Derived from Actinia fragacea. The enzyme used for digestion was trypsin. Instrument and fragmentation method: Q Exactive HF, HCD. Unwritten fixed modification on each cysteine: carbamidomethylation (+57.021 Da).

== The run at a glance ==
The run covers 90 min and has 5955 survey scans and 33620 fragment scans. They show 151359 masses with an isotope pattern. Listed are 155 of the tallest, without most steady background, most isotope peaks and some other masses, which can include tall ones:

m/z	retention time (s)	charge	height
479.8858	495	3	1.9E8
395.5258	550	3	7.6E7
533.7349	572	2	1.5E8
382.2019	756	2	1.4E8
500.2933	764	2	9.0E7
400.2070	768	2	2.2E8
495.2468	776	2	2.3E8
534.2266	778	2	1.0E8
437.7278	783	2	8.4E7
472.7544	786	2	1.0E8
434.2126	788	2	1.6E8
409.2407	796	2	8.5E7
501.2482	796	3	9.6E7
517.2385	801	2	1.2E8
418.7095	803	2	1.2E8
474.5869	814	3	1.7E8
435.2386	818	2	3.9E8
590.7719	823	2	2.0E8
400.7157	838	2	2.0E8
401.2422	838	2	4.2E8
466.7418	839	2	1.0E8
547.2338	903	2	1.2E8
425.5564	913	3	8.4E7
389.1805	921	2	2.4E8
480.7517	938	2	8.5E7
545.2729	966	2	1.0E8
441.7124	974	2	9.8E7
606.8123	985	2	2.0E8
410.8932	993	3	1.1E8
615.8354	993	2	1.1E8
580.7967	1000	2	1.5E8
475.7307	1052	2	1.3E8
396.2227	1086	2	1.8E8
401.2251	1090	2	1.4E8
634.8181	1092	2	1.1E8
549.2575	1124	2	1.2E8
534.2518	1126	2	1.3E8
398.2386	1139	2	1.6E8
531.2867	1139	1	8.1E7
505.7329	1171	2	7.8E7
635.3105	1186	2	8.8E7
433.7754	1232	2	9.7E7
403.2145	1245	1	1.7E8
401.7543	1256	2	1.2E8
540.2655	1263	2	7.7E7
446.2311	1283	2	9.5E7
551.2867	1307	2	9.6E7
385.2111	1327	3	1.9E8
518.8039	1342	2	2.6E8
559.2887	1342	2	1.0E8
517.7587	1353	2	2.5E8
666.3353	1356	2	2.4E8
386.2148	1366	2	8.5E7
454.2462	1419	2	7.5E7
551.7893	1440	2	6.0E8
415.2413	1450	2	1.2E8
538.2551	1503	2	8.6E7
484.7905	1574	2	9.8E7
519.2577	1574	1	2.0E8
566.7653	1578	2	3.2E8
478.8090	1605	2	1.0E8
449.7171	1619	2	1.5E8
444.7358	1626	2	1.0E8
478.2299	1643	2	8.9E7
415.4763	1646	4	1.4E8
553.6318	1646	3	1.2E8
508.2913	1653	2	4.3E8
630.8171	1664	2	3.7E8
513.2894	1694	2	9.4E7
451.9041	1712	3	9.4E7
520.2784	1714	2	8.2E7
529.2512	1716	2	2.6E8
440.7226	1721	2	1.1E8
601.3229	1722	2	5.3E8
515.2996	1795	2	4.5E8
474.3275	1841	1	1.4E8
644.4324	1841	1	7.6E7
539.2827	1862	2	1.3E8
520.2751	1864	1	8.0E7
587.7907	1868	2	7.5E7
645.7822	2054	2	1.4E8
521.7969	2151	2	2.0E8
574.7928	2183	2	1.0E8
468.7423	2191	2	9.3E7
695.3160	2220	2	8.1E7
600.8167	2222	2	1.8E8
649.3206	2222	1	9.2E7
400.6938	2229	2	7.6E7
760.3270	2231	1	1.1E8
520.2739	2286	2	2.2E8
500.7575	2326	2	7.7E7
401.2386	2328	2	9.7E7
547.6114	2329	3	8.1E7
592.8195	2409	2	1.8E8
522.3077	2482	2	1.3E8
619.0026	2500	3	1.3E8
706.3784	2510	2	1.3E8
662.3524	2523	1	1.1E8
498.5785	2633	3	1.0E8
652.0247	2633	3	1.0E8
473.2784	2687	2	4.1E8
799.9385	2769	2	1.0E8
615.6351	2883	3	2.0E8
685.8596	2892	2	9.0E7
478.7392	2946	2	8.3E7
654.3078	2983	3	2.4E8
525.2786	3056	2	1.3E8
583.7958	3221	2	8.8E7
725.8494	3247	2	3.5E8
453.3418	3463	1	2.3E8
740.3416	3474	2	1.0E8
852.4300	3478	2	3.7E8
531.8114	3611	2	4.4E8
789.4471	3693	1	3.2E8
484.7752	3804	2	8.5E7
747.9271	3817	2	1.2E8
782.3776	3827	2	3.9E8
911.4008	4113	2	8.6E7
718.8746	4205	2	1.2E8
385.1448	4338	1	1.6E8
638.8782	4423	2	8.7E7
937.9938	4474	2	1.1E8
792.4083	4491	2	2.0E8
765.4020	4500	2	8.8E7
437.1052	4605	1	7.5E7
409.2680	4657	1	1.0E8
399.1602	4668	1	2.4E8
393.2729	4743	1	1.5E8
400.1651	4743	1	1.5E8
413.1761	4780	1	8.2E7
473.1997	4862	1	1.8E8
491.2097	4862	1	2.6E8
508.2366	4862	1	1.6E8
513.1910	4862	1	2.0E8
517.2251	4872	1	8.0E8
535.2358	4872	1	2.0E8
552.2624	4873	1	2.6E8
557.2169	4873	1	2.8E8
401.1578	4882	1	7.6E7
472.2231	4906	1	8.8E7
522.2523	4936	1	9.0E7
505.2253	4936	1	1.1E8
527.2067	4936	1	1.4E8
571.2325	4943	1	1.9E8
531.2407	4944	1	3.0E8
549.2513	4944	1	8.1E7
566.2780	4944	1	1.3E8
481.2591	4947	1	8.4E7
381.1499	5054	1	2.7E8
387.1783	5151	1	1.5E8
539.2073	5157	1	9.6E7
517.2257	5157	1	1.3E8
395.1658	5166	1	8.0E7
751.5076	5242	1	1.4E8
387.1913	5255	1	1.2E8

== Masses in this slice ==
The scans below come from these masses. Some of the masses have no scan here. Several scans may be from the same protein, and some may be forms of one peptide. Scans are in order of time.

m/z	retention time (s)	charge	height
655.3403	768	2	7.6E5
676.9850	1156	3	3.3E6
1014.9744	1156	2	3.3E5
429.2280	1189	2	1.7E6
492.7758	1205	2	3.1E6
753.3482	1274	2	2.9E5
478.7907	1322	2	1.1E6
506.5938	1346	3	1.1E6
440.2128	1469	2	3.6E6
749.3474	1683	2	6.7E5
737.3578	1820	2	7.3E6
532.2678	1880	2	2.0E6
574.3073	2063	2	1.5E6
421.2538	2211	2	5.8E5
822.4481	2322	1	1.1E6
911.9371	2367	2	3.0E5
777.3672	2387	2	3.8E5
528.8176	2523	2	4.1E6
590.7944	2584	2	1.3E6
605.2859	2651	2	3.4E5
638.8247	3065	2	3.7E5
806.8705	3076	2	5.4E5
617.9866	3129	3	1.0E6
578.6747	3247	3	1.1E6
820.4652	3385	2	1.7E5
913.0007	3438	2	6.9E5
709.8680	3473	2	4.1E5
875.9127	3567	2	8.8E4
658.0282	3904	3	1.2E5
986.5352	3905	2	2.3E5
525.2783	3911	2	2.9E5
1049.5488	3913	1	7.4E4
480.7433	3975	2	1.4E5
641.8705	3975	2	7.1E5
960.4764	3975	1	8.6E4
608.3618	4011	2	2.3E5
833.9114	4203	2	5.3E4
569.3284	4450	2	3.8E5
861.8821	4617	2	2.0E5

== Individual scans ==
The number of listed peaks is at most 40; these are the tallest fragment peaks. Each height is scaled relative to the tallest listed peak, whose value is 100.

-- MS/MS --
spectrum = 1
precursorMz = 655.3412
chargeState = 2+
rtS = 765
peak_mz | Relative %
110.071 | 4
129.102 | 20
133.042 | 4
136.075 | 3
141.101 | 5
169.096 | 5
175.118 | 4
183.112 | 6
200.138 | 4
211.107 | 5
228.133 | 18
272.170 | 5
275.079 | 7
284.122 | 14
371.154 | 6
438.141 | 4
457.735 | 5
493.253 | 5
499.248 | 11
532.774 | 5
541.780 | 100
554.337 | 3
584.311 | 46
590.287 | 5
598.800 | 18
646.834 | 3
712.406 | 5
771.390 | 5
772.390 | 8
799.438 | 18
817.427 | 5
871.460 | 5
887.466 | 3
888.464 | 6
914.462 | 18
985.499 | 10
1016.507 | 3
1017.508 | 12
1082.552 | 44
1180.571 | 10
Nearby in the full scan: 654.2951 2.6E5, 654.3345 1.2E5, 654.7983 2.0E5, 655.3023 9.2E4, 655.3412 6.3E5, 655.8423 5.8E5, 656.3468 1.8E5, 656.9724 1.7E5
Fragment matches: {"175.118": "y1", "272.170": "y2", "584.311": "y5", "712.406": "y6", "799.438": "y7", "914.462": "y8", "457.735": "y8 2+", "985.499": "y9", "493.253": "y9 2+", "1082.552": "y10", "541.780": "y10 2+", "598.800": "y11 2+", "228.133": "b2", "532.774": "y10-H2O 2+", "590.287": "y11-NH3 2+", "211.107": "b2-NH3", "200.138": "a2", "646.834": "prec-NH3 2+", "141.101": "int(PA-CO)", "169.096": "int(PA)", "284.122": "int(PAD)", "371.154": "int(PADS)", "499.248": "int(PADSK)"}
Ranking:
#1 INPADSKPNTPR | 0.99
Source protein: Serine/arginine-rich splicing factor 2 (LOC116296548, A0A6P8I620, Actinia tenebrosa)

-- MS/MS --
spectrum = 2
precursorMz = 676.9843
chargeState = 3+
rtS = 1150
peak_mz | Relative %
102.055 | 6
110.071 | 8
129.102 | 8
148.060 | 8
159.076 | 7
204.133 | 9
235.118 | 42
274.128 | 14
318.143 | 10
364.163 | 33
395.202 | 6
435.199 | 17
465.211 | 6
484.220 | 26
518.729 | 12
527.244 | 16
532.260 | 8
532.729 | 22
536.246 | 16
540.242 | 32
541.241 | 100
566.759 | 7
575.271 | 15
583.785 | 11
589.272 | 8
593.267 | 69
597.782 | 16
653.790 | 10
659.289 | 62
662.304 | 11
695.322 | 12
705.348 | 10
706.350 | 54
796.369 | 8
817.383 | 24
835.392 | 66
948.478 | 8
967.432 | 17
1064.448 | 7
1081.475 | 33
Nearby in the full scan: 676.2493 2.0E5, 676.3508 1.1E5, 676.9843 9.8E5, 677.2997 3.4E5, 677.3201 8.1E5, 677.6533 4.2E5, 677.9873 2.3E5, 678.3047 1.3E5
Fragment matches: {"204.133": "y2", "364.163": "y3", "435.199": "y4", "536.246": "y5", "593.267": "y6", "706.350": "y7", "835.392": "y8", "948.478": "y9", "159.076": "b2", "395.202": "b4", "532.260": "b5", "695.322": "b6", "796.369": "b7", "967.432": "b9", "484.220": "b9 2+", "1081.475": "b10", "541.241": "b10 2+", "597.782": "b11 2+", "662.304": "b12 2+", "129.102": "y1-H2O", "817.383": "y8-H2O", "1064.448": "b10-NH3", "532.729": "b10-NH3 2+", "589.272": "b11-NH3 2+", "653.790": "b12-NH3 2+", "102.055": "immonium E", "110.071": "immonium H"}
Ranking:
#1 TGVHHYTGNNIELGTACGK | 0.90
Source protein: Large ribosomal subunit protein eL30 (LOC116286507, A0A6P8GXA6, Actinia tenebrosa)

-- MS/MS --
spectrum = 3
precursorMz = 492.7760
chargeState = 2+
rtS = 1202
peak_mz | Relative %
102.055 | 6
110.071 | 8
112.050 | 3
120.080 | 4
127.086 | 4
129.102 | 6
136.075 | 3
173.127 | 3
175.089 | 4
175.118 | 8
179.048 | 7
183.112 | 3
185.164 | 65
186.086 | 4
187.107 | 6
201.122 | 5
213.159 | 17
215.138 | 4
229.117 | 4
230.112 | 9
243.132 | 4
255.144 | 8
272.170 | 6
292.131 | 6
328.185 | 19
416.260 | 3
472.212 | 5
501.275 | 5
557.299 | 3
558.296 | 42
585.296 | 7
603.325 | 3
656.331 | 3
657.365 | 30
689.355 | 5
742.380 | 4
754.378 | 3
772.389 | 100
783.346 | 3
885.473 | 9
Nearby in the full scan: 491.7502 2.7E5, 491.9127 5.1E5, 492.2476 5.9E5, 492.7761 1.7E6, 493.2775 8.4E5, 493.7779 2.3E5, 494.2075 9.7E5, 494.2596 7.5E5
Fragment matches: {"175.118": "y1", "272.170": "y2", "501.275": "y4", "558.296": "y5", "657.365": "y6", "772.389": "y7", "885.473": "y8", "213.159": "b2", "328.185": "b3", "255.144": "y2-NH3", "754.378": "y7-H2O", "185.164": "a2", "201.122": "int(ID-CO)", "229.117": "int(ID)", "230.112": "int(TQ)"}
Ranking:
#1 VIDVGTQPR | 0.99
Source protein: Methanethiol oxidase (LOC116301526, A0A6P8IIG1, Actinia tenebrosa)

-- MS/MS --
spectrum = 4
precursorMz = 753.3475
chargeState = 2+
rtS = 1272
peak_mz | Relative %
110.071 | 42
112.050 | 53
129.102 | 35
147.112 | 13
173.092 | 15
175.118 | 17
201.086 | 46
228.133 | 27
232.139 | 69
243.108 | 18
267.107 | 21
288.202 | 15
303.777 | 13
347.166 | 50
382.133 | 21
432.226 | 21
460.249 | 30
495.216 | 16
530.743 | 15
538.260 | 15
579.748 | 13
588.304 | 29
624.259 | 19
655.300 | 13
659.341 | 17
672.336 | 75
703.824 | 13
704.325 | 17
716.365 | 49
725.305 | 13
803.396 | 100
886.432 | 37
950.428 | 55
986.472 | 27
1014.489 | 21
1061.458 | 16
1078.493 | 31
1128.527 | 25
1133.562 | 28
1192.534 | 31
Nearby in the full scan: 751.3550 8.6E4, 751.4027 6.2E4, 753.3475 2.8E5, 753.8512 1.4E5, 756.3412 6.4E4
Fragment matches: {"175.118": "y1", "232.139": "y2", "347.166": "y3", "460.249": "y4", "588.304": "y5", "950.428": "y9", "1078.493": "y10", "1192.534": "y11", "201.086": "b2", "1061.458": "y10-NH3", "530.743": "y10-H2O 2+", "538.260": "b5-H2O", "173.092": "a2"}
Ranking:
#1 EALNQMSGSQIDGR | 0.90
Source protein: Serine/arginine-rich splicing factor 2 (LOC116296548, A0A6P8I620, Actinia tenebrosa)

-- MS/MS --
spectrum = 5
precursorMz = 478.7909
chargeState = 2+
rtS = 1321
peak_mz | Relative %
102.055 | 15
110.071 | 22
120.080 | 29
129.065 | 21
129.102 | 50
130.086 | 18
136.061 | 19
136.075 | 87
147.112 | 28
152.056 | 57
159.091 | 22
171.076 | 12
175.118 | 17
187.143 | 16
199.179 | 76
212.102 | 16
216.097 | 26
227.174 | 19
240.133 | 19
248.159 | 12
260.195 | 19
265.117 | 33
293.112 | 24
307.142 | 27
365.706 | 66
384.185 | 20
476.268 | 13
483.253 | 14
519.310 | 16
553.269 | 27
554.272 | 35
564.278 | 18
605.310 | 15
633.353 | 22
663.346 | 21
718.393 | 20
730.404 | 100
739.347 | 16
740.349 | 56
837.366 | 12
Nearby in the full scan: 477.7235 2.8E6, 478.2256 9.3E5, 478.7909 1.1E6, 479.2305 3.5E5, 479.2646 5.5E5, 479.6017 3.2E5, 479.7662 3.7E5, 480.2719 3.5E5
Fragment matches: {"147.112": "y1", "248.159": "y2", "519.310": "y5", "633.353": "y6", "730.404": "y7", "365.706": "y7 2+", "227.174": "b2", "129.102": "y1-H2O", "130.086": "y1-NH3", "199.179": "a2", "384.185": "int(PNTA)", "483.253": "int(PNTAV)"}
Ranking:
#1 ILPNTAVTK | 0.99
Source protein: 4-hydroxy-2-oxoglutarate aldolase, mitochondrial (LOC116307006, A0A6P8J0M2, Actinia tenebrosa)

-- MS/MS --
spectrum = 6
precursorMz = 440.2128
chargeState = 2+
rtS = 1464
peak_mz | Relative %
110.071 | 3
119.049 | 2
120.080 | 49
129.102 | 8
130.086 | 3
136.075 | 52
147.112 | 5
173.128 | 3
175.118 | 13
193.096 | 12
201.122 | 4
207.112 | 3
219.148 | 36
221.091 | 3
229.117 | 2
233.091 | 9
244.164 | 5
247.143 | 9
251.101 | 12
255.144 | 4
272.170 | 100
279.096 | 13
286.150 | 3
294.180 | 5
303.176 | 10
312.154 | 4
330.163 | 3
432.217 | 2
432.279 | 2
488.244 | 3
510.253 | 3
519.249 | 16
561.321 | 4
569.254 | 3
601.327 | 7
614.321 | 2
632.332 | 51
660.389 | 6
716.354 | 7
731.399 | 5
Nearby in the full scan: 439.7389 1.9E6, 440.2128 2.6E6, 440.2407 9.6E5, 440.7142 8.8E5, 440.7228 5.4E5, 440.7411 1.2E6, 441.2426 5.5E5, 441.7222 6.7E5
Fragment matches: {"175.118": "y1", "272.170": "y2", "488.244": "y4", "601.327": "y5", "716.354": "y6", "279.096": "b2", "255.144": "y2-NH3", "251.101": "a2", "201.122": "int(DI-CO)", "229.117": "int(DI)", "312.154": "int(DIT-H2O)", "330.163": "int(DIT)", "136.075": "immonium Y"}
Ranking:
#1 YDITDPR | 0.98
Source protein: Methanethiol oxidase (LOC116301526, A0A6P8IIG1, Actinia tenebrosa)

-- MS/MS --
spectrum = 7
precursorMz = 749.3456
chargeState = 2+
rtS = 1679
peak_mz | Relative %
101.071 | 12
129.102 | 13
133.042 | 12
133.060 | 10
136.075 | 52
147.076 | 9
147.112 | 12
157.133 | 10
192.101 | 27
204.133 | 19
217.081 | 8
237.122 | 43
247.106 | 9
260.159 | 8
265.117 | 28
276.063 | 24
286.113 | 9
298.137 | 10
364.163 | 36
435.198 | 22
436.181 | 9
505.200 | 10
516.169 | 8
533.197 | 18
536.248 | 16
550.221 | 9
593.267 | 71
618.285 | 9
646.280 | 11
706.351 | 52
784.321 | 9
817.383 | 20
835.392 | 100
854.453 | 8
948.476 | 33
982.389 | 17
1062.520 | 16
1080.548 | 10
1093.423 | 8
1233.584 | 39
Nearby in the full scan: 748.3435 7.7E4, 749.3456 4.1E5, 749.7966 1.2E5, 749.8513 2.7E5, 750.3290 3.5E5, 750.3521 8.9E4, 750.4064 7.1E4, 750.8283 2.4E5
Relative to scan 2, the neutral mass is about 531.25 Da lighter. Shared peaks include that scan's y2, y3, y4, y5, y6, y7, y8 and y9. Moved by the same mass: that scan's b7 to 265.117 (b2 here), b9 to 436.181 (b4 here), b10 to 550.221 (b5 here).
Fragment matches: {"147.112": "y1", "204.133": "y2", "364.163": "y3", "435.198": "y4", "536.248": "y5", "593.267": "y6", "706.351": "y7", "835.392": "y8", "948.476": "y9", "1062.520": "y10", "1233.584": "y12", "265.117": "b2", "436.181": "b4", "550.221": "b5", "129.102": "y1-H2O", "817.383": "y8-H2O", "247.106": "b2-H2O", "533.197": "b5-NH3", "646.280": "b6-NH3", "237.122": "a2", "286.113": "int(GNN)", "133.042": "immonium C(cam)", "136.075": "immonium Y"}
Ranking:
#1 YTGNNIELGTACGK | 0.90
Source protein: Large ribosomal subunit protein eL30 (LOC116286507, A0A6P8GXA6, Actinia tenebrosa)

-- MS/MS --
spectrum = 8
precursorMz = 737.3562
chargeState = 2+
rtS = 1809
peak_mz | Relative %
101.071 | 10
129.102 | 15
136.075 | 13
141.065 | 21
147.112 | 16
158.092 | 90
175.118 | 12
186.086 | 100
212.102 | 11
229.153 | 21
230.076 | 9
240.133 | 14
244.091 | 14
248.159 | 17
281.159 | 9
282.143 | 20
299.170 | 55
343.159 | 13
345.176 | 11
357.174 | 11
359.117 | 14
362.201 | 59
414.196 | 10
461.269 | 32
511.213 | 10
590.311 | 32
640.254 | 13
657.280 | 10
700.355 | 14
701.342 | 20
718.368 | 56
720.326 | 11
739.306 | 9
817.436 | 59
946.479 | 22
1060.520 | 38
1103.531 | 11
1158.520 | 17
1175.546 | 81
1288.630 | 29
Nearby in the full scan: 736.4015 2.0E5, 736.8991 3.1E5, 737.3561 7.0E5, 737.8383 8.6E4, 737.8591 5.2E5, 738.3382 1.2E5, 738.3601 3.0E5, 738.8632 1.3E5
Fragment matches: none
Ranking: unidentified

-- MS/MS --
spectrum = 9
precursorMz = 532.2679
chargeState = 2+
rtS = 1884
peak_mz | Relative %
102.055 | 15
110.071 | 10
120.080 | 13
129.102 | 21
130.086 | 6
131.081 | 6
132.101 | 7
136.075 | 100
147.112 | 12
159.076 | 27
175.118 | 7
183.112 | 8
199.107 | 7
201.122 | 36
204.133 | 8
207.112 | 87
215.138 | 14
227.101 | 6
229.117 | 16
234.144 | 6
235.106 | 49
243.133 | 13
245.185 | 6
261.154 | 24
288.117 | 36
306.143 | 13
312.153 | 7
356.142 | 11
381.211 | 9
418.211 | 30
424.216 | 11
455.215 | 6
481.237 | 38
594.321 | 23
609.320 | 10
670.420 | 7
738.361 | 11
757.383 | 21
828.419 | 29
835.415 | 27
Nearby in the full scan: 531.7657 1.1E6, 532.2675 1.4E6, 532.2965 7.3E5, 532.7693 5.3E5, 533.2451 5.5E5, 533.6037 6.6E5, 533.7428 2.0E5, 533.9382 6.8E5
Fragment matches: {"147.112": "y1", "234.144": "y2", "381.211": "y3", "609.320": "y5", "738.361": "y6", "835.415": "y7", "418.211": "y7 2+", "229.117": "b2", "455.215": "b4", "129.102": "y1-H2O", "130.086": "y1-NH3", "201.122": "a2", "356.142": "int(EPE)", "102.055": "immonium E", "120.080": "immonium F"}
Ranking:
#1 VEPEEVFSK | 0.99
Source protein: Methanethiol oxidase (LOC116301526, A0A6P8IIG1, Actinia tenebrosa)

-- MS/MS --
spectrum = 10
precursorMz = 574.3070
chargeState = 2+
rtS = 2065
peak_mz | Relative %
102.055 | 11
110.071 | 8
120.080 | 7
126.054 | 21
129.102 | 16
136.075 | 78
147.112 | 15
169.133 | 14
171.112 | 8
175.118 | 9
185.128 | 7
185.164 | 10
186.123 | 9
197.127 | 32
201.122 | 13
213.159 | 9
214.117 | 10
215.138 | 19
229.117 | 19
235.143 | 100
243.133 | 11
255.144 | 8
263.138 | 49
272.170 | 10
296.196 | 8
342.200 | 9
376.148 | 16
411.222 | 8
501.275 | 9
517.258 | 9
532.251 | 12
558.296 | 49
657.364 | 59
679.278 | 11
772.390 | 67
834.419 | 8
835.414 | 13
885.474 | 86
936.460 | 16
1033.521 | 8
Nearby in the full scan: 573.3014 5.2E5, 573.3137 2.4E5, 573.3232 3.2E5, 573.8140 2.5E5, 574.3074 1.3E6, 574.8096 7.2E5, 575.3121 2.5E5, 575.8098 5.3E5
Compared with scan 3, the neutral mass is about 163.06 Da heavier. Shared peaks include scan 3's y1, y2, y4, y5, y6, y7 and y8.
Fragment matches: {"175.118": "y1", "272.170": "y2", "501.275": "y4", "558.296": "y5", "657.364": "y6", "772.390": "y7", "885.474": "y8", "263.138": "b2", "255.144": "y2-NH3", "235.143": "a2", "185.164": "int(VI-CO)", "201.122": "int(ID-CO)", "213.159": "int(VI)", "229.117": "int(ID)", "136.075": "immonium Y"}
Ranking:
#1 YVIDVGTQPR | 0.99
Source protein: Methanethiol oxidase (LOC116301526, A0A6P8IIG1, Actinia tenebrosa)

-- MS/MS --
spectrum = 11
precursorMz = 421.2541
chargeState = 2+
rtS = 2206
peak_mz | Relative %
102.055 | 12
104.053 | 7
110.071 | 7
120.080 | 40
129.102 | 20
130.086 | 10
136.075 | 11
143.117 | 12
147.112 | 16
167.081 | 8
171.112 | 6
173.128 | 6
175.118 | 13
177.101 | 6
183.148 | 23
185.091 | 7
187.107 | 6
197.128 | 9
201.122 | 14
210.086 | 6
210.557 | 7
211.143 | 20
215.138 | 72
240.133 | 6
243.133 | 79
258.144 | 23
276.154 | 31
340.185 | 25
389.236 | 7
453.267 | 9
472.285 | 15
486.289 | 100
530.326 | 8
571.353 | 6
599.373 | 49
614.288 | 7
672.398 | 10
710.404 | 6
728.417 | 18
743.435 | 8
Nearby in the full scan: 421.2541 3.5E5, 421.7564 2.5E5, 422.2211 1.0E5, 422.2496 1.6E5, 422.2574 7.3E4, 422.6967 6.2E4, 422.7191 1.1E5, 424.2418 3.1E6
Fragment matches: {"147.112": "y1", "389.236": "y3", "486.289": "y4", "599.373": "y5", "728.417": "y6", "243.133": "b2", "453.267": "b4", "129.102": "y1-H2O", "130.086": "y1-NH3", "710.404": "y6-H2O", "215.138": "a2", "183.148": "int(LP-CO)", "211.143": "int(LP)", "340.185": "int(ELP)", "102.055": "immonium E"}
Ranking:
#1 LELPELK | 0.85

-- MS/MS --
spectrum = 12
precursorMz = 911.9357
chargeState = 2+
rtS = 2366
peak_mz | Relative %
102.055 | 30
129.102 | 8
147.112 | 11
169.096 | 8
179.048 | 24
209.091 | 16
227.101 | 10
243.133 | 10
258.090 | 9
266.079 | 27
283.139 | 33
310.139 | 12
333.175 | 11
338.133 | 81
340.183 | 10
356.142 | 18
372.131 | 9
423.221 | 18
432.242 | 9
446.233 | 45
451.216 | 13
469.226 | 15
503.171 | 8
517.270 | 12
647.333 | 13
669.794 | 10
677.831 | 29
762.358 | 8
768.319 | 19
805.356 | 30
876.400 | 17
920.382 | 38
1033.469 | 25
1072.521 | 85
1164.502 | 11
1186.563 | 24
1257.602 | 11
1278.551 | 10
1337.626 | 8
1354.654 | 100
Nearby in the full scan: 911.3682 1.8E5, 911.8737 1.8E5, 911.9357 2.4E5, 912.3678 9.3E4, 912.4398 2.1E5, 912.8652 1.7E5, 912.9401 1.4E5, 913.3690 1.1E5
Fragment matches: none
Ranking: unidentified

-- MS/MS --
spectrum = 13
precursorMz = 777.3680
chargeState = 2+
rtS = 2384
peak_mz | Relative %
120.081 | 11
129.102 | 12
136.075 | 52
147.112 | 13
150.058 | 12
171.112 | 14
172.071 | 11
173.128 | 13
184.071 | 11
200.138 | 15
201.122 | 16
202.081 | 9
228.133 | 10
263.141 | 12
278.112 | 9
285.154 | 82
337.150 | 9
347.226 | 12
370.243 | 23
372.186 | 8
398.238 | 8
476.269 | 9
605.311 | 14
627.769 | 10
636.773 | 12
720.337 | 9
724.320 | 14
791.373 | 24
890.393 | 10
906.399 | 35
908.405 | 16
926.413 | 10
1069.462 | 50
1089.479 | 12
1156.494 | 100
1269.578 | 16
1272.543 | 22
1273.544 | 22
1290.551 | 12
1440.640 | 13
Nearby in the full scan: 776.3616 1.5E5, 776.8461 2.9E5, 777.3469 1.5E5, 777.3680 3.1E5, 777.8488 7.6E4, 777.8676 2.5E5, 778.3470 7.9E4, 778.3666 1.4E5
Fragment matches: {"147.112": "y1", "347.226": "y3", "476.269": "y4", "605.311": "y5", "720.337": "y6", "791.373": "y7", "906.399": "y8", "1069.462": "y9", "1156.494": "y10", "1269.578": "y11", "1440.640": "y13", "171.112": "b2", "285.154": "b3", "398.238": "b4", "129.102": "y1-H2O", "370.243": "a4", "172.071": "int(GN)", "173.128": "int(LS-CO)", "200.138": "int(NL-CO)", "201.122": "int(LS)", "228.133": "int(NL)", "372.186": "int(GNLS)", "136.075": "immonium Y"}
Ranking:
#1 IGNLSYDADEESLK | 0.99
Source protein: Serine/arginine-rich splicing factor 2 (LOC116296548, A0A6P8I620, Actinia tenebrosa)

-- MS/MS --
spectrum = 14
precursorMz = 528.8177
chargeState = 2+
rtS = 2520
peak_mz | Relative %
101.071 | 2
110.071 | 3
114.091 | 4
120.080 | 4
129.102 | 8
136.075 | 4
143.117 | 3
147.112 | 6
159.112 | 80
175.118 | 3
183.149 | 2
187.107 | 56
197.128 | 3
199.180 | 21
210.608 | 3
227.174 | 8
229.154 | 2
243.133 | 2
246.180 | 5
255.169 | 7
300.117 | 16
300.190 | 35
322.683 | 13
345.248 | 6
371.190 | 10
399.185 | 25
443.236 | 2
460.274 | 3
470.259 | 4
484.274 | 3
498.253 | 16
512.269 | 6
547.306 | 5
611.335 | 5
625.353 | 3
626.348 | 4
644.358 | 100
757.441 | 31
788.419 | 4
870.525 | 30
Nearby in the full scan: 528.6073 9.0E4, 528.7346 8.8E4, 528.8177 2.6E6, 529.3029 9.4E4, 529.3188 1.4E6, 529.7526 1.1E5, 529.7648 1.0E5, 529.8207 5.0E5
Fragment matches: {"147.112": "y1", "246.180": "y2", "345.248": "y3", "460.274": "y4", "547.306": "y5", "644.358": "y6", "322.683": "y6 2+", "757.441": "y7", "870.525": "y8", "187.107": "b2", "300.190": "b3", "129.102": "y1-H2O", "229.154": "y2-NH3", "626.348": "y6-H2O", "159.112": "a2", "199.180": "int(IL-CO)", "227.174": "int(IL)", "300.117": "int(PSD)", "399.185": "int(PSDV)", "498.253": "int(PSDVV)"}
Ranking:
#1 SVILPSDVVK | 0.99
Source protein: Uncharacterized protein LOC116305922 (LOC116305922, A0A6P8IX98, Actinia tenebrosa)

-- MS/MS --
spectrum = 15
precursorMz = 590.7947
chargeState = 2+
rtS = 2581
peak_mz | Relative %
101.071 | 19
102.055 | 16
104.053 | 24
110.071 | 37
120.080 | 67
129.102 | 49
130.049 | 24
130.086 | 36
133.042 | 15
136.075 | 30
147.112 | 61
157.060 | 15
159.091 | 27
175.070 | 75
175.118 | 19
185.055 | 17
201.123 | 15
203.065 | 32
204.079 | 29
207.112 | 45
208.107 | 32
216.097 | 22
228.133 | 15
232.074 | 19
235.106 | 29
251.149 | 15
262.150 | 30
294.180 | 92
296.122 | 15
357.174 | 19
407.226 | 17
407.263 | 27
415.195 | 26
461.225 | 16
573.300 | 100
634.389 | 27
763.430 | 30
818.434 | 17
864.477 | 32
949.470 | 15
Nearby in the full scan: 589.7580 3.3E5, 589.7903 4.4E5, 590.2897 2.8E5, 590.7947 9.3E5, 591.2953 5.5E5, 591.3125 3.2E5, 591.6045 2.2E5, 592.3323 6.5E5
Fragment matches: {"147.112": "y1", "294.180": "y2", "407.263": "y3", "634.389": "y5", "763.430": "y6", "864.477": "y7", "203.065": "b2", "129.102": "y1-H2O", "130.086": "y1-NH3", "185.055": "b2-H2O", "175.070": "a2", "357.174": "int(ENL)", "102.055": "immonium E", "120.080": "immonium F"}
Ranking:
#1 DSNTENLIFK | 0.99
Source protein: Fumarylacetoacetate hydrolase domain-containing protein 2-like (LOC116302201, A0A6P8IKK9, Actinia tenebrosa)

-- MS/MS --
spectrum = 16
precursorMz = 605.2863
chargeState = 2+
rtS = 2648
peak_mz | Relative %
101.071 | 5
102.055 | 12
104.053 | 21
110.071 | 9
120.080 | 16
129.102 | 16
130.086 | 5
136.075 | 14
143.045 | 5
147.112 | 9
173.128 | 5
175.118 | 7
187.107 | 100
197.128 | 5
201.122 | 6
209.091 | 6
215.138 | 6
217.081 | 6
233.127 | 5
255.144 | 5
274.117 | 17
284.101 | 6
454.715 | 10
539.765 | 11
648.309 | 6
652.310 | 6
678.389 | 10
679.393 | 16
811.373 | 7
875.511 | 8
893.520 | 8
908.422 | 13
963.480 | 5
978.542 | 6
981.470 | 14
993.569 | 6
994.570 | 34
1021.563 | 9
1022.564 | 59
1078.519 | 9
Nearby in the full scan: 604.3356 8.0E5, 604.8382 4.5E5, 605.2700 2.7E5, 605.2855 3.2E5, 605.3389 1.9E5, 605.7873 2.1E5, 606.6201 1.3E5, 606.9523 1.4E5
Fragment matches: {"147.112": "y1", "652.310": "y5", "981.470": "y8", "1078.519": "y9", "539.765": "y9 2+", "129.102": "y1-H2O", "130.086": "y1-NH3", "102.055": "immonium E", "104.053": "immonium M"}
Ranking:
#1 MPSEICMLTK | 0.85
Source protein: Caspase-3-like (LOC116305833, A0A6P8J0G4, Actinia tenebrosa)

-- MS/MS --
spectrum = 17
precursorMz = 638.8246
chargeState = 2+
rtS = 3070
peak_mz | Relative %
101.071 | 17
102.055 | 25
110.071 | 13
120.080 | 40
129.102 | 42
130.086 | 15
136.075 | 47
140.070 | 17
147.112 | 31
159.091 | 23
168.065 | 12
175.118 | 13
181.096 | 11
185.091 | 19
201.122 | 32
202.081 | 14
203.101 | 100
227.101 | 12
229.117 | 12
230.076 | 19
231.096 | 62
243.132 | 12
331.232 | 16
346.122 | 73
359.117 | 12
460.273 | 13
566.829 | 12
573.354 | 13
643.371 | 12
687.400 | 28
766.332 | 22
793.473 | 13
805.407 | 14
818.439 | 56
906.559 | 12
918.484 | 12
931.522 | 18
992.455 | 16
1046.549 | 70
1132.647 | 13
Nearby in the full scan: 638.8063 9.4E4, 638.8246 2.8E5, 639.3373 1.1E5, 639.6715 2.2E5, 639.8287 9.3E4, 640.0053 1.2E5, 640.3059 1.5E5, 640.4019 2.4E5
Fragment matches: {"147.112": "y1", "331.232": "y3", "460.273": "y4", "573.354": "y5", "687.400": "y6", "818.439": "y7", "931.522": "y8", "1046.549": "y9", "231.096": "b2", "346.122": "b3", "129.102": "y1-H2O", "130.086": "y1-NH3", "203.101": "a2", "201.122": "int(DI-CO)", "229.117": "int(DI)", "243.132": "int(LE)", "102.055": "immonium E"}
Ranking:
#1 TEDIMNLEAIK | 0.99
Source protein: Centrosomal protein of 135 kDa-like isoform X1 (LOC116297588, A0A6P8I9B5, Actinia tenebrosa)

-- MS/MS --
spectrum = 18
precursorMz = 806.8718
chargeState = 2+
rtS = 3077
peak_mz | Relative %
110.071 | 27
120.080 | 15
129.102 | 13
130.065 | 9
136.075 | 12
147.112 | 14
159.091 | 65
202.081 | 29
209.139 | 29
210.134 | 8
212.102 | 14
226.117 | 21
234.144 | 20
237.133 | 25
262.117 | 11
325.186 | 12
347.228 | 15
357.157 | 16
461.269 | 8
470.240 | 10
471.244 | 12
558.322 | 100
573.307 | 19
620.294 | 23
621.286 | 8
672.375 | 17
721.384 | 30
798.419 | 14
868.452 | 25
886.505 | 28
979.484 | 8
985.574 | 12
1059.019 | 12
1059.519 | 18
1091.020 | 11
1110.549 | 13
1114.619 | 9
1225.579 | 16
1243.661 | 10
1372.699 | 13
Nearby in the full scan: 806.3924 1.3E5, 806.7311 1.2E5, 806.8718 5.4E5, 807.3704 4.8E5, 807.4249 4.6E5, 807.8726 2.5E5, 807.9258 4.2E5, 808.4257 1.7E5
Fragment matches: {"147.112": "y1", "234.144": "y2", "347.228": "y3", "461.269": "y4", "558.322": "y5", "721.384": "y6", "868.452": "y7", "1110.549": "y9", "1225.579": "y10", "202.081": "b2", "129.102": "y1-H2O", "979.484": "y8-NH3", "212.102": "int(PN)", "325.186": "int(PNL)", "120.080": "immonium F", "136.075": "immonium Y", "159.091": "immonium W"}
Ranking:
#1 SNWDNQFYPNLSK | 0.99
Source protein: Methanethiol oxidase (LOC116301526, A0A6P8IIG1, Actinia tenebrosa)

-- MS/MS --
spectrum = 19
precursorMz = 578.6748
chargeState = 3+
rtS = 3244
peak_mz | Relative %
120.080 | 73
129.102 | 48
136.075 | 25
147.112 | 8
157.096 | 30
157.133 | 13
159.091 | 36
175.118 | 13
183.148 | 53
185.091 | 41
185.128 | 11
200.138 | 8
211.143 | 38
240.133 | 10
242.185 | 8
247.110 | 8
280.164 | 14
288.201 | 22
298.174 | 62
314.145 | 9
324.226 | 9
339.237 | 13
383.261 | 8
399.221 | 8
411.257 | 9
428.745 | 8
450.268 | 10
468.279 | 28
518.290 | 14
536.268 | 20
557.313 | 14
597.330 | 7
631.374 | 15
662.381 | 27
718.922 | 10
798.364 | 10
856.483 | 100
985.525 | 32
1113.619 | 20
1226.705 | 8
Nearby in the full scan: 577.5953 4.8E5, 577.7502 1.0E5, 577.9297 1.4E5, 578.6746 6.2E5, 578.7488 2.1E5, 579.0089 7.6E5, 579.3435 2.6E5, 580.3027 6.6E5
Fragment matches: {"175.118": "y1", "288.201": "y2", "518.290": "y4", "631.374": "y5", "856.483": "y7", "428.745": "y7 2+", "985.525": "y8", "1113.619": "y9", "557.313": "y9 2+", "1226.705": "y10", "662.381": "y11 2+", "718.922": "y12 2+", "185.091": "b2", "298.174": "b3", "411.257": "b4", "280.164": "b3-H2O", "157.096": "a2", "383.261": "a4", "183.148": "int(PL-CO)", "211.143": "int(PL)", "242.185": "int(LK)", "324.226": "int(PLL)", "339.237": "int(PLK)", "468.279": "int(PLKE)"}
Ranking:
#1 SPLLPLKEPQLTELR | 0.99
Source protein: 4-hydroxy-2-oxoglutarate aldolase, mitochondrial (LOC116307006, A0A6P8J0M2, Actinia tenebrosa)

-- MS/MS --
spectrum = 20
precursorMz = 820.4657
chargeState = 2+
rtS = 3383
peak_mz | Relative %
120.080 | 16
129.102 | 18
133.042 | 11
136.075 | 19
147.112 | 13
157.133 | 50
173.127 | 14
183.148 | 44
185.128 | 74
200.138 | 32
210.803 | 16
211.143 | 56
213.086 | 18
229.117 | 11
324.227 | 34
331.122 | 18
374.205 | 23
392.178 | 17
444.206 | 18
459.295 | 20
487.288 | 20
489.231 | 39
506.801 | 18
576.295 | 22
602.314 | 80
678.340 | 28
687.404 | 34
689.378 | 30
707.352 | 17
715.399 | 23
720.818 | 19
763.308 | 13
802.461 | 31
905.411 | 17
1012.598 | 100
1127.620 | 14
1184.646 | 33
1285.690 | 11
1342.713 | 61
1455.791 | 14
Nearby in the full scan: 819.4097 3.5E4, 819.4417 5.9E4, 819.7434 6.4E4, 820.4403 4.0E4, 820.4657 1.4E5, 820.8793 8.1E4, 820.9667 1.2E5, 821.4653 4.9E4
Fragment matches: {"147.112": "y1", "576.295": "y5", "689.378": "y6", "802.461": "y7", "1012.598": "y9", "506.801": "y9 2+", "1127.620": "y10", "1184.646": "y11", "1285.690": "y12", "1342.713": "y13", "1455.791": "y14", "185.128": "b2", "129.102": "y1-H2O", "157.133": "a2", "183.148": "int(PI-CO)", "211.143": "int(PI)", "213.086": "int(DP)", "229.117": "int(EV)", "324.227": "int(PII)", "331.122": "int(NSE)", "444.206": "int(LNSE)"}
Ranking:
#1 AIIGTGDPIILNSEVK | 0.99
Source protein: Fumarylacetoacetate hydrolase domain-containing protein 2-like (LOC116302201, A0A6P8IKK9, Actinia tenebrosa)

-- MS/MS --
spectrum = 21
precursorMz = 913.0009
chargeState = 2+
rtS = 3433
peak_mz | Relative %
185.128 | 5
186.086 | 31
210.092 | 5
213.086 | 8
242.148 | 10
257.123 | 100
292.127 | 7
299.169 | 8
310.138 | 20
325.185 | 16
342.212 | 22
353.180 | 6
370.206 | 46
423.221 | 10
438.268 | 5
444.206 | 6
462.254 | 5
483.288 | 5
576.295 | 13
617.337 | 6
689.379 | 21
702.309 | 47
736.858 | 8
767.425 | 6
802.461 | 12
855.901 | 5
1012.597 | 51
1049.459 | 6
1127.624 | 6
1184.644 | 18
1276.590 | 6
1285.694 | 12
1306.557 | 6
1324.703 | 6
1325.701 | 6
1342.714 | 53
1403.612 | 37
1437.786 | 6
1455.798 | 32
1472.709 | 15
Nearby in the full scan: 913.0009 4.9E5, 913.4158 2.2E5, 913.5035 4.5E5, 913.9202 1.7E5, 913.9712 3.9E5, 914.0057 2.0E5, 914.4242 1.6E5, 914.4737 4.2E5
Compared with scan 20, this peptide measures about 185.07 Da heavier. Recurring here: scan 20's y6, y7, y9, y10, y11, y12, y13 and y14. Shifted by that mass: that scan's b2 to 370.206 (b4 here).
Fragment matches: {"462.254": "y4", "576.295": "y5", "689.379": "y6", "802.461": "y7", "1012.597": "y9", "1127.624": "y10", "1184.644": "y11", "1285.694": "y12", "1342.714": "y13", "1455.798": "y14", "186.086": "b2", "257.123": "b3", "370.206": "b4", "483.288": "b5", "1324.703": "y13-H2O", "1437.786": "y14-H2O", "353.180": "b4-NH3", "342.212": "a4", "185.128": "int(AI)", "213.086": "int(DP)", "299.169": "int(NAI)", "444.206": "int(LNSE)", "1325.701": "y13-H2O M+1"}
Ranking:
#1 ANAIIGTGDPIILNSEVK | 0.99
Source protein: Fumarylacetoacetate hydrolase domain-containing protein 2-like (LOC116302201, A0A6P8IKK9, Actinia tenebrosa)

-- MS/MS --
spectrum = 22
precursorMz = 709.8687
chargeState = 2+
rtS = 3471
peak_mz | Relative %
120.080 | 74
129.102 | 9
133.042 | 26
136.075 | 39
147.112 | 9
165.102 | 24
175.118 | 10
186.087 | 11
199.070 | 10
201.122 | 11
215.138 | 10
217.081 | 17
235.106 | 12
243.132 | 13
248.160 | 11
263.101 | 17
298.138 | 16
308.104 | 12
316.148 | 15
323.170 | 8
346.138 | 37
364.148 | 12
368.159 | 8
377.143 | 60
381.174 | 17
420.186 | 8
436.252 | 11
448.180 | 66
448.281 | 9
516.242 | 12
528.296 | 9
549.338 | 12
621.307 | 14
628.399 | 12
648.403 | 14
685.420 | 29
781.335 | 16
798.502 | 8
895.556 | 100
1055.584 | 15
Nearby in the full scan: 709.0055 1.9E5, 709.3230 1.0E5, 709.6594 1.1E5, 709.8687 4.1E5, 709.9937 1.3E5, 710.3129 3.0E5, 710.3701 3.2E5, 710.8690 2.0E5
Fragment matches: {"147.112": "y1", "248.160": "y2", "628.399": "y6", "685.420": "y7", "798.502": "y8", "895.556": "y9", "448.281": "y9 2+", "1055.584": "y10", "528.296": "y10 2+", "217.081": "b2", "364.148": "b3", "129.102": "y1-H2O", "199.070": "b2-H2O", "346.138": "b3-H2O", "201.122": "int(VT)", "308.104": "int(FC)", "436.252": "int(PLGPA)", "549.338": "int(PLGPAL)", "120.080": "immonium F", "133.042": "immonium C(cam)"}
Ranking:
#1 DTFCPLGPALVTK | 0.99
Source protein: Fumarylacetoacetate hydrolase domain-containing protein 2-like (LOC116302201, A0A6P8IKK9, Actinia tenebrosa)

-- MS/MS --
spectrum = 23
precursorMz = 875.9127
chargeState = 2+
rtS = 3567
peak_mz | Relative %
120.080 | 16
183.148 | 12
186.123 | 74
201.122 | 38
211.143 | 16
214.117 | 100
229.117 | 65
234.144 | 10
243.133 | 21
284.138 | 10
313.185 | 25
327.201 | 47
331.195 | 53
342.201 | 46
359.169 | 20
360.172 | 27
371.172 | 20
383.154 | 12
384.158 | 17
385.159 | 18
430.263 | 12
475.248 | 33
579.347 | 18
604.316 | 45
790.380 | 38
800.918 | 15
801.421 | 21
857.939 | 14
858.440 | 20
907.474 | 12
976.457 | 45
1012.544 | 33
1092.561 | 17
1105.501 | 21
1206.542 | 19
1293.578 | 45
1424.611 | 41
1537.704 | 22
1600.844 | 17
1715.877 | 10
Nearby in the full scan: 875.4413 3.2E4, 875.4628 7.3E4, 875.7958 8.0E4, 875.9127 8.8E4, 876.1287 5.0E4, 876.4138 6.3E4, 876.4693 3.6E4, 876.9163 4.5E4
Fragment matches: {"604.316": "y5", "790.380": "y7", "976.457": "y8", "1105.501": "y9", "1206.542": "y10", "1293.578": "y11", "1424.611": "y12", "1537.704": "y13", "214.117": "b2", "327.201": "b3", "186.123": "a2", "120.080": "immonium F"}
Ranking:
#1 NVLMSTEWGEPNAFR | 0.99
Source protein: Methanethiol oxidase (LOC116301526, A0A6P8IIG1, Actinia tenebrosa)

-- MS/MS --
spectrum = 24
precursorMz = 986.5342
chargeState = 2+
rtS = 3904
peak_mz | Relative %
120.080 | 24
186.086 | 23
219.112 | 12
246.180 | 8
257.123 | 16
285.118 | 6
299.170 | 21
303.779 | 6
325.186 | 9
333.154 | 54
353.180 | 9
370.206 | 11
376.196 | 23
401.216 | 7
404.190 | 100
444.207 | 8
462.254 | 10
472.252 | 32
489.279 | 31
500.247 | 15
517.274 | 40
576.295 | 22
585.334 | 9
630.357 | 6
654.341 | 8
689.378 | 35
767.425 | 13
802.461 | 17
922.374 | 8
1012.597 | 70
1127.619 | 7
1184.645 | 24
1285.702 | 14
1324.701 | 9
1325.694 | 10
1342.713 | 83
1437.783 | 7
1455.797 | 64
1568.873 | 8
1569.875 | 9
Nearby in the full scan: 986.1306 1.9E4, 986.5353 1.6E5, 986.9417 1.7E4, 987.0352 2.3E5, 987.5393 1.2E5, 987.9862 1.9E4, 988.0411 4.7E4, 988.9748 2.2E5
Against scan 21, this peptide measures about 147.07 Da heavier. Recurring here: that scan's y6, y7, y9, y10, y11, y12, y13 and y14. Shifted by that mass: scan 21's b2 to 333.154 (b3 here), b3 to 404.190 (b4 here), b4 to 517.274 (b5 here), b5 to 630.357 (b6 here).
Fragment matches: {"246.180": "y2", "462.254": "y4", "576.295": "y5", "689.378": "y6", "802.461": "y7", "1012.597": "y9", "1127.619": "y10", "1184.645": "y11", "1285.702": "y12", "1342.713": "y13", "1455.797": "y14", "1568.873": "y15", "219.112": "b2", "333.154": "b3", "404.190": "b4", "517.274": "b5", "630.357": "b6", "1324.701": "y13-H2O", "1325.694": "y13-NH3", "1437.783": "y14-H2O", "500.247": "b5-NH3", "376.196": "a4", "489.279": "a5", "186.086": "int(AN)", "257.123": "int(ANA)", "299.170": "int(NAI)", "370.206": "int(ANAI)", "444.207": "int(LNSE)", "120.080": "immonium F", "1569.875": "y15 M+1"}
Ranking:
#1 FANAIIGTGDPIILNSEVK | 0.99
Source protein: Fumarylacetoacetate hydrolase domain-containing protein 2-like (LOC116302201, A0A6P8IKK9, Actinia tenebrosa)

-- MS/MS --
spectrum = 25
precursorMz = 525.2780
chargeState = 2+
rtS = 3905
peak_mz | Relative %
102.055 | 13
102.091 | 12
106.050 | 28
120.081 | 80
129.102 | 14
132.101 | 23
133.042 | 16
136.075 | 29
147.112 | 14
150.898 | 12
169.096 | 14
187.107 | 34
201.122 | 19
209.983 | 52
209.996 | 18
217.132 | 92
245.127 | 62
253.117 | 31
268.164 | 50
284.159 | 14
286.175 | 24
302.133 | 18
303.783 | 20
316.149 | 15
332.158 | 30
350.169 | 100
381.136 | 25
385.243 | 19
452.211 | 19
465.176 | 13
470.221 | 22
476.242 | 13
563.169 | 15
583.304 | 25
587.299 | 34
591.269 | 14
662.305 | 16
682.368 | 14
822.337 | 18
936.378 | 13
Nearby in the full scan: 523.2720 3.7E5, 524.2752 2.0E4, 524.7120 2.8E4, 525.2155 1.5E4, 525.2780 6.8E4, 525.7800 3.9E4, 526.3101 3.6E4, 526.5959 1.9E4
Fragment matches: {"106.050": "y1", "253.117": "y2", "350.169": "y3", "187.107": "b2", "286.175": "b3", "385.243": "b4", "587.299": "b6", "332.158": "y3-H2O", "169.096": "b2-H2O", "268.164": "b3-H2O", "682.368": "b7-H2O", "217.132": "int(PF-CO)", "245.127": "int(PF)", "302.133": "int(VSD)", "316.149": "int(SDI)", "120.081": "immonium F"}
Ranking:
#1 VSVVSDIPFS | 0.99
Source protein: Large ribosomal subunit protein eL22 (LOC116301760, A0A6P8IIW2, Actinia tenebrosa)

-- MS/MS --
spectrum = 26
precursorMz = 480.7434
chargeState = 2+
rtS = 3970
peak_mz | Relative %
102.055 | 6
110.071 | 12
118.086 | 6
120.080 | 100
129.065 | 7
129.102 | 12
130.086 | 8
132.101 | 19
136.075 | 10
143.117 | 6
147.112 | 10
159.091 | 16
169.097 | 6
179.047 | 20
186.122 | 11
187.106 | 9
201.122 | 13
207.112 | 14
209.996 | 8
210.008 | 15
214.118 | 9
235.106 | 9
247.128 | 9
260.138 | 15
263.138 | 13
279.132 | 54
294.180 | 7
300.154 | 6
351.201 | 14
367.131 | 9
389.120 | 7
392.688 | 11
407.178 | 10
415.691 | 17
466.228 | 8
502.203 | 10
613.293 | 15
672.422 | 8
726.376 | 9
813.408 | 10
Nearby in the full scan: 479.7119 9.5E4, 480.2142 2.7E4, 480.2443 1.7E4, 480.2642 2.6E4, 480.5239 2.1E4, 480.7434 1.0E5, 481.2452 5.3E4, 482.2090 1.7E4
Fragment matches: {"147.112": "y1", "294.180": "y2", "351.201": "y3", "466.228": "y4", "613.293": "y5", "726.376": "y6", "813.408": "y7", "235.106": "b2", "129.102": "y1-H2O", "130.086": "y1-NH3", "207.112": "a2", "120.080": "immonium F"}
Ranking:
#1 FSIFDGFK | 0.99
Source protein: 4-hydroxy-2-oxoglutarate aldolase, mitochondrial (LOC116307006, A0A6P8J0M2, Actinia tenebrosa)

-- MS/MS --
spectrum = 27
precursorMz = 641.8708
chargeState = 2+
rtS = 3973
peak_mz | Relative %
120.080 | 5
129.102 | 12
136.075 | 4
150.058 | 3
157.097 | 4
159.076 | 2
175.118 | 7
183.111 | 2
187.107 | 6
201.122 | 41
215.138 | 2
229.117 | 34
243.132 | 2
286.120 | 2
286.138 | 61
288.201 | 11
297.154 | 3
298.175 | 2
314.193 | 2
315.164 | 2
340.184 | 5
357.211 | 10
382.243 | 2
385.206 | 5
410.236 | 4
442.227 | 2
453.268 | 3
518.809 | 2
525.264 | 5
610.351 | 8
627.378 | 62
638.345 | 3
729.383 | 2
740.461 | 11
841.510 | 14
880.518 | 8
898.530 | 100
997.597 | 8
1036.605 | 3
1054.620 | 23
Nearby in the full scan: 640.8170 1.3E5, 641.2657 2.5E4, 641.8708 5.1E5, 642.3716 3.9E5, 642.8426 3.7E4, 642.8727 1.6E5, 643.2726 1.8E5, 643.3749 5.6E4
Fragment matches: {"175.118": "y1", "288.201": "y2", "627.378": "y5", "740.461": "y6", "841.510": "y7", "898.530": "y8", "997.597": "y9", "1054.620": "y10", "229.117": "b2", "286.138": "b3", "385.206": "b4", "442.227": "b5", "610.351": "y5-NH3", "880.518": "y8-H2O", "1036.605": "y10-H2O", "518.809": "y10-H2O 2+", "525.264": "b6-H2O", "638.345": "b7-H2O", "201.122": "a2", "357.211": "a4", "129.102": "int(GV-CO)", "157.097": "int(GV)", "159.076": "int(GT)", "215.138": "int(TI)", "243.132": "int(LE)", "315.164": "int(GVGT)", "340.184": "int(PLE)", "453.268": "int(IPLE)"}
Ranking:
#1 DLGVGTIPLEIR | 0.99
Source protein: Methanethiol oxidase (LOC116301526, A0A6P8IIG1, Actinia tenebrosa)

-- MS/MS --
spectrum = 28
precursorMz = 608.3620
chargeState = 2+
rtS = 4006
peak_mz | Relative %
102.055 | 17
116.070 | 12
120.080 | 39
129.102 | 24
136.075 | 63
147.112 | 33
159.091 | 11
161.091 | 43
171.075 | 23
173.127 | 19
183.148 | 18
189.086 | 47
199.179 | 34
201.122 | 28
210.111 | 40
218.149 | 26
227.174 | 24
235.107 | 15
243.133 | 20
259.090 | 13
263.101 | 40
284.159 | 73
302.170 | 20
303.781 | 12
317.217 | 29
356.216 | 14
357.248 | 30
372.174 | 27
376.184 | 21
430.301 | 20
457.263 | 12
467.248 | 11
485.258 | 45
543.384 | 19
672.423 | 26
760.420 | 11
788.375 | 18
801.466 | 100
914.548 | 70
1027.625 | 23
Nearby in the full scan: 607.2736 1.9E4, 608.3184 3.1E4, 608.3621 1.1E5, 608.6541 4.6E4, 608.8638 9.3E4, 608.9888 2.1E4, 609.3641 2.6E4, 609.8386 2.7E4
Fragment matches: {"147.112": "y1", "218.149": "y2", "317.217": "y3", "430.301": "y4", "543.384": "y5", "672.423": "y6", "801.466": "y7", "914.548": "y8", "1027.625": "y9", "189.086": "b2", "302.170": "b3", "129.102": "y1-H2O", "201.122": "y2-NH3", "171.075": "b2-H2O", "284.159": "b3-H2O", "161.091": "a2", "199.179": "int(LL-CO)", "227.174": "int(LL)", "243.133": "int(LE)", "259.090": "int(EE)", "356.216": "int(LLE)", "372.174": "int(LEE)", "485.258": "int(LLEE)", "102.055": "immonium E"}
Ranking:
#1 TSLLEEIIVAK | 0.99
Source protein: Uncharacterized protein LOC116305922 (LOC116305922, A0A6P8IX98, Actinia tenebrosa)

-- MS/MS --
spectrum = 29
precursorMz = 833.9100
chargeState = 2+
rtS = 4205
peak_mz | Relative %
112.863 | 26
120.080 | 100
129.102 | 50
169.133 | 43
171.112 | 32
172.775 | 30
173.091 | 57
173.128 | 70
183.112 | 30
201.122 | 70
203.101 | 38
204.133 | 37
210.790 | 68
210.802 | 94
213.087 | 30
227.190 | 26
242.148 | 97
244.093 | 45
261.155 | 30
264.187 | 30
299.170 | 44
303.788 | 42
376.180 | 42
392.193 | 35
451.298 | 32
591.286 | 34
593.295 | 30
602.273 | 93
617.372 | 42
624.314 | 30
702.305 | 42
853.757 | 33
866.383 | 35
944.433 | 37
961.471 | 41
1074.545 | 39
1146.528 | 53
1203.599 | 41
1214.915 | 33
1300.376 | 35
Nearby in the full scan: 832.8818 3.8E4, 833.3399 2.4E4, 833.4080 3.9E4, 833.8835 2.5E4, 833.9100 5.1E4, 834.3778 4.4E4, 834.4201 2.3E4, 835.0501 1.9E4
Fragment matches: {"204.133": "y2", "392.193": "y4", "591.286": "y6", "961.471": "y9", "1074.545": "y10", "1203.599": "y11", "201.122": "b2", "129.102": "y1-H2O", "593.295": "y11-H2O 2+", "183.112": "b2-H2O", "944.433": "b8-H2O", "173.128": "a2", "120.080": "immonium F"}
Ranking:
#1 VTFDEIQELAQGMGK selected as M+1 | 0.99
Source protein: Pre-mRNA-splicing factor 18 (LOC116305875, A0A6P8IWF5, Actinia tenebrosa)

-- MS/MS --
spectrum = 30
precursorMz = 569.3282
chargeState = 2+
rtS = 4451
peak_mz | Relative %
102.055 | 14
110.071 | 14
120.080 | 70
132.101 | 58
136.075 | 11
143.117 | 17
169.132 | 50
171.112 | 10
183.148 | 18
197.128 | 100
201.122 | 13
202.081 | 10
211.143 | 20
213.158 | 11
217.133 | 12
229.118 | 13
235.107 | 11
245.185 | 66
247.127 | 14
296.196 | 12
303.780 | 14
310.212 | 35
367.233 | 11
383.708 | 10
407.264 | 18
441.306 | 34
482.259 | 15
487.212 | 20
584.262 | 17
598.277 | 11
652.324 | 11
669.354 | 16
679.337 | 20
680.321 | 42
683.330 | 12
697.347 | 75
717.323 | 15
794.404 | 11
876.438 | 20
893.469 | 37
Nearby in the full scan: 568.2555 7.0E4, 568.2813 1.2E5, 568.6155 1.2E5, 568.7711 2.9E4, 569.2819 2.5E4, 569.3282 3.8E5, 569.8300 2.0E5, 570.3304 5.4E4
Fragment matches: {"132.101": "y1", "245.185": "y2", "441.306": "y4", "171.112": "b2", "487.212": "b5", "584.262": "b6", "697.347": "b7", "794.404": "b8", "893.469": "b9", "679.337": "b7-H2O", "680.321": "b7-NH3", "876.438": "b9-NH3", "143.117": "a2", "669.354": "a7", "169.132": "int(PV-CO)", "183.148": "int(PI-CO)", "197.128": "int(PV)", "202.081": "int(NS)", "211.143": "int(PI)", "213.158": "int(VI)", "310.212": "int(IPV)", "407.264": "int(PIPV)"}
Ranking:
#1 VADNSPIPVIL | 0.99
Source protein: 4-hydroxy-2-oxoglutarate aldolase, mitochondrial (LOC116307006, A0A6P8J0M2, Actinia tenebrosa)

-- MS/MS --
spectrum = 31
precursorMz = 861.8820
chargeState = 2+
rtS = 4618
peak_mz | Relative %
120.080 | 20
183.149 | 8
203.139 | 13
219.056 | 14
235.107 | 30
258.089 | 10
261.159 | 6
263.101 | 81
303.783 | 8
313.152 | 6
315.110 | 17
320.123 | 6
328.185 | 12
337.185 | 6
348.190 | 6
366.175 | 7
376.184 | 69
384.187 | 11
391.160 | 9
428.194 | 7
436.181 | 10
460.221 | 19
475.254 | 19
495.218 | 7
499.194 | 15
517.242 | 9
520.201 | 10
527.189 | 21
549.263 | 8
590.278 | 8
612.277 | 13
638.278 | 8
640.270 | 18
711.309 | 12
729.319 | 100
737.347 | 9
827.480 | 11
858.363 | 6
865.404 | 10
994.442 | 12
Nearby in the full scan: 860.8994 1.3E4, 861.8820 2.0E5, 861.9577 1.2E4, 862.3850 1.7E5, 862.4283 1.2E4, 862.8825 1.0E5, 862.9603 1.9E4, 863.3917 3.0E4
Fragment matches: {"203.139": "y2", "460.221": "y4", "517.242": "y5", "729.319": "y7", "858.363": "y8", "263.101": "b2", "376.184": "b3", "475.254": "b4", "590.278": "b5", "737.347": "b6", "865.404": "b8", "994.442": "b9", "711.309": "y7-H2O", "235.107": "a2", "348.190": "a3", "258.089": "int(PC)", "261.159": "int(FL)", "315.110": "int(GPC)", "320.123": "int(DFG)", "328.185": "int(LVD)", "391.160": "int(DFGA)", "428.194": "int(GPCL)", "527.189": "int(PDGPC)", "640.270": "int(PDGPCL)", "120.080": "immonium F"}
Ranking:
#1 DFLVDFGAEPDGPCLA | 0.99
Source protein: Methanethiol oxidase (LOC116301526, A0A6P8IIG1, Actinia tenebrosa)

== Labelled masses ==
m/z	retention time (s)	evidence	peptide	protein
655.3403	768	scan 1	INPADSKPNTPR	Serine/arginine-rich splicing factor 2 (A0A6P8I620)
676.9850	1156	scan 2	TGVHHYTGNNIELGTACGK	Large ribosomal subunit protein eL30 (A0A6P8GXA6)
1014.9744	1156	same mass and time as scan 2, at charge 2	TGVHHYTGNNIELGTACGK	Large ribosomal subunit protein eL30 (A0A6P8GXA6)
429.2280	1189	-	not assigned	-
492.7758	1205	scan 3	VIDVGTQPR	Methanethiol oxidase (A0A6P8IIG1)
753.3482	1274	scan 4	EALNQMSGSQIDGR	Serine/arginine-rich splicing factor 2 (A0A6P8I620)
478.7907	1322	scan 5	ILPNTAVTK	4-hydroxy-2-oxoglutarate aldolase, mitochondrial (A0A6P8J0M2)
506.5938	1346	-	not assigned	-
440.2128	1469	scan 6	YDITDPR	Methanethiol oxidase (A0A6P8IIG1)
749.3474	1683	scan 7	YTGNNIELGTACGK	Large ribosomal subunit protein eL30 (A0A6P8GXA6)
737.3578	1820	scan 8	not assigned	-
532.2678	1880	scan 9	VEPEEVFSK	Methanethiol oxidase (A0A6P8IIG1)
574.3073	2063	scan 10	YVIDVGTQPR	Methanethiol oxidase (A0A6P8IIG1)
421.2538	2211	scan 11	LELPELK	-
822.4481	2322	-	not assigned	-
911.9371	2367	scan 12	not assigned	-
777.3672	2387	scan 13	IGNLSYDADEESLK	Serine/arginine-rich splicing factor 2 (A0A6P8I620)
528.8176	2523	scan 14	SVILPSDVVK	Uncharacterized protein LOC116305922 (A0A6P8IX98)
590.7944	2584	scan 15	DSNTENLIFK	Fumarylacetoacetate hydrolase domain-containing protein 2-like (A0A6P8IKK9)
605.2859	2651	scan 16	MPSEICMLTK	Caspase-3-like (A0A6P8J0G4)
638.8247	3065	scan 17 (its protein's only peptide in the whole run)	TEDIMNLEAIK	Centrosomal protein of 135 kDa-like isoform X1 (A0A6P8I9B5) (rests on one peptide)
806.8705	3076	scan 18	SNWDNQFYPNLSK	Methanethiol oxidase (A0A6P8IIG1)
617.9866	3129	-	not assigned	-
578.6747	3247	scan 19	SPLLPLKEPQLTELR	4-hydroxy-2-oxoglutarate aldolase, mitochondrial (A0A6P8J0M2)
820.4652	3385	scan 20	AIIGTGDPIILNSEVK	Fumarylacetoacetate hydrolase domain-containing protein 2-like (A0A6P8IKK9)
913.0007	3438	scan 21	ANAIIGTGDPIILNSEVK	Fumarylacetoacetate hydrolase domain-containing protein 2-like (A0A6P8IKK9)
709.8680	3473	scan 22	DTFCPLGPALVTK	Fumarylacetoacetate hydrolase domain-containing protein 2-like (A0A6P8IKK9)
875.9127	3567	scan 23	NVLMSTEWGEPNAFR	Methanethiol oxidase (A0A6P8IIG1)
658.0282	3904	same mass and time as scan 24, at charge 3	FANAIIGTGDPIILNSEVK	Fumarylacetoacetate hydrolase domain-containing protein 2-like (A0A6P8IKK9)
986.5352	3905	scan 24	FANAIIGTGDPIILNSEVK	Fumarylacetoacetate hydrolase domain-containing protein 2-like (A0A6P8IKK9)
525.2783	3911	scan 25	VSVVSDIPFS	Large ribosomal subunit protein eL22 (A0A6P8IIW2)
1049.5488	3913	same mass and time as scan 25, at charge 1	VSVVSDIPFS	Large ribosomal subunit protein eL22 (A0A6P8IIW2)
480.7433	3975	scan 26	FSIFDGFK	4-hydroxy-2-oxoglutarate aldolase, mitochondrial (A0A6P8J0M2)
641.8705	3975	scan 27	DLGVGTIPLEIR	Methanethiol oxidase (A0A6P8IIG1)
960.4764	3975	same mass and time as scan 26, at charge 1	FSIFDGFK	4-hydroxy-2-oxoglutarate aldolase, mitochondrial (A0A6P8J0M2)
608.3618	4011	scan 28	TSLLEEIIVAK	Uncharacterized protein LOC116305922 (A0A6P8IX98)
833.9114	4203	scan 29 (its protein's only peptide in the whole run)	VTFDEIQELAQGMGK selected as M+1	Pre-mRNA-splicing factor 18 (A0A6P8IWF5) (rests on one peptide)
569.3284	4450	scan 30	VADNSPIPVIL	4-hydroxy-2-oxoglutarate aldolase, mitochondrial (A0A6P8J0M2)
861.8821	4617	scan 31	DFLVDFGAEPDGPCLA	Methanethiol oxidase (A0A6P8IIG1)

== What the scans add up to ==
- Scans 1, 4 and 13: 3 peptides of Serine/arginine-rich splicing factor 2 (LOC116296548, A0A6P8I620, Actinia tenebrosa). These scans cover residues 419-432, 485-496 and 575-588 of its 655 residues.
- Scans 2 and 7: 2 peptides of Large ribosomal subunit protein eL30 (LOC116286507, A0A6P8GXA6, Actinia tenebrosa). These scans cover residues 69-87 of its 117 residues.
- Scans 3, 6, 9, 10, 18, 23, 27 and 31: 8 peptides of Methanethiol oxidase (LOC116301526, A0A6P8IIG1, Actinia tenebrosa). These scans cover residues 113-122, 130-138, 205-219, 251-262, 343-349, 415-427 and 449-464 of its 480 residues.
- Scans 5, 19, 26 and 30: 4 peptides of 4-hydroxy-2-oxoglutarate aldolase, mitochondrial (LOC116307006, A0A6P8J0M2, Actinia tenebrosa). These scans cover residues 188-198, 304-312, 335-349 and 352-359 of its 359 residues.
- Scans 14 and 28: 2 peptides of Uncharacterized protein LOC116305922 (LOC116305922, A0A6P8IX98, Actinia tenebrosa). These scans cover residues 134-143 and 165-175 of its 186 residues.
- Scans 15, 20, 21, 22 and 24: 5 peptides of Fumarylacetoacetate hydrolase domain-containing protein 2-like (LOC116302201, A0A6P8IKK9, Actinia tenebrosa). These scans cover residues 108-126, 184-196 and 218-227 of its 288 residues.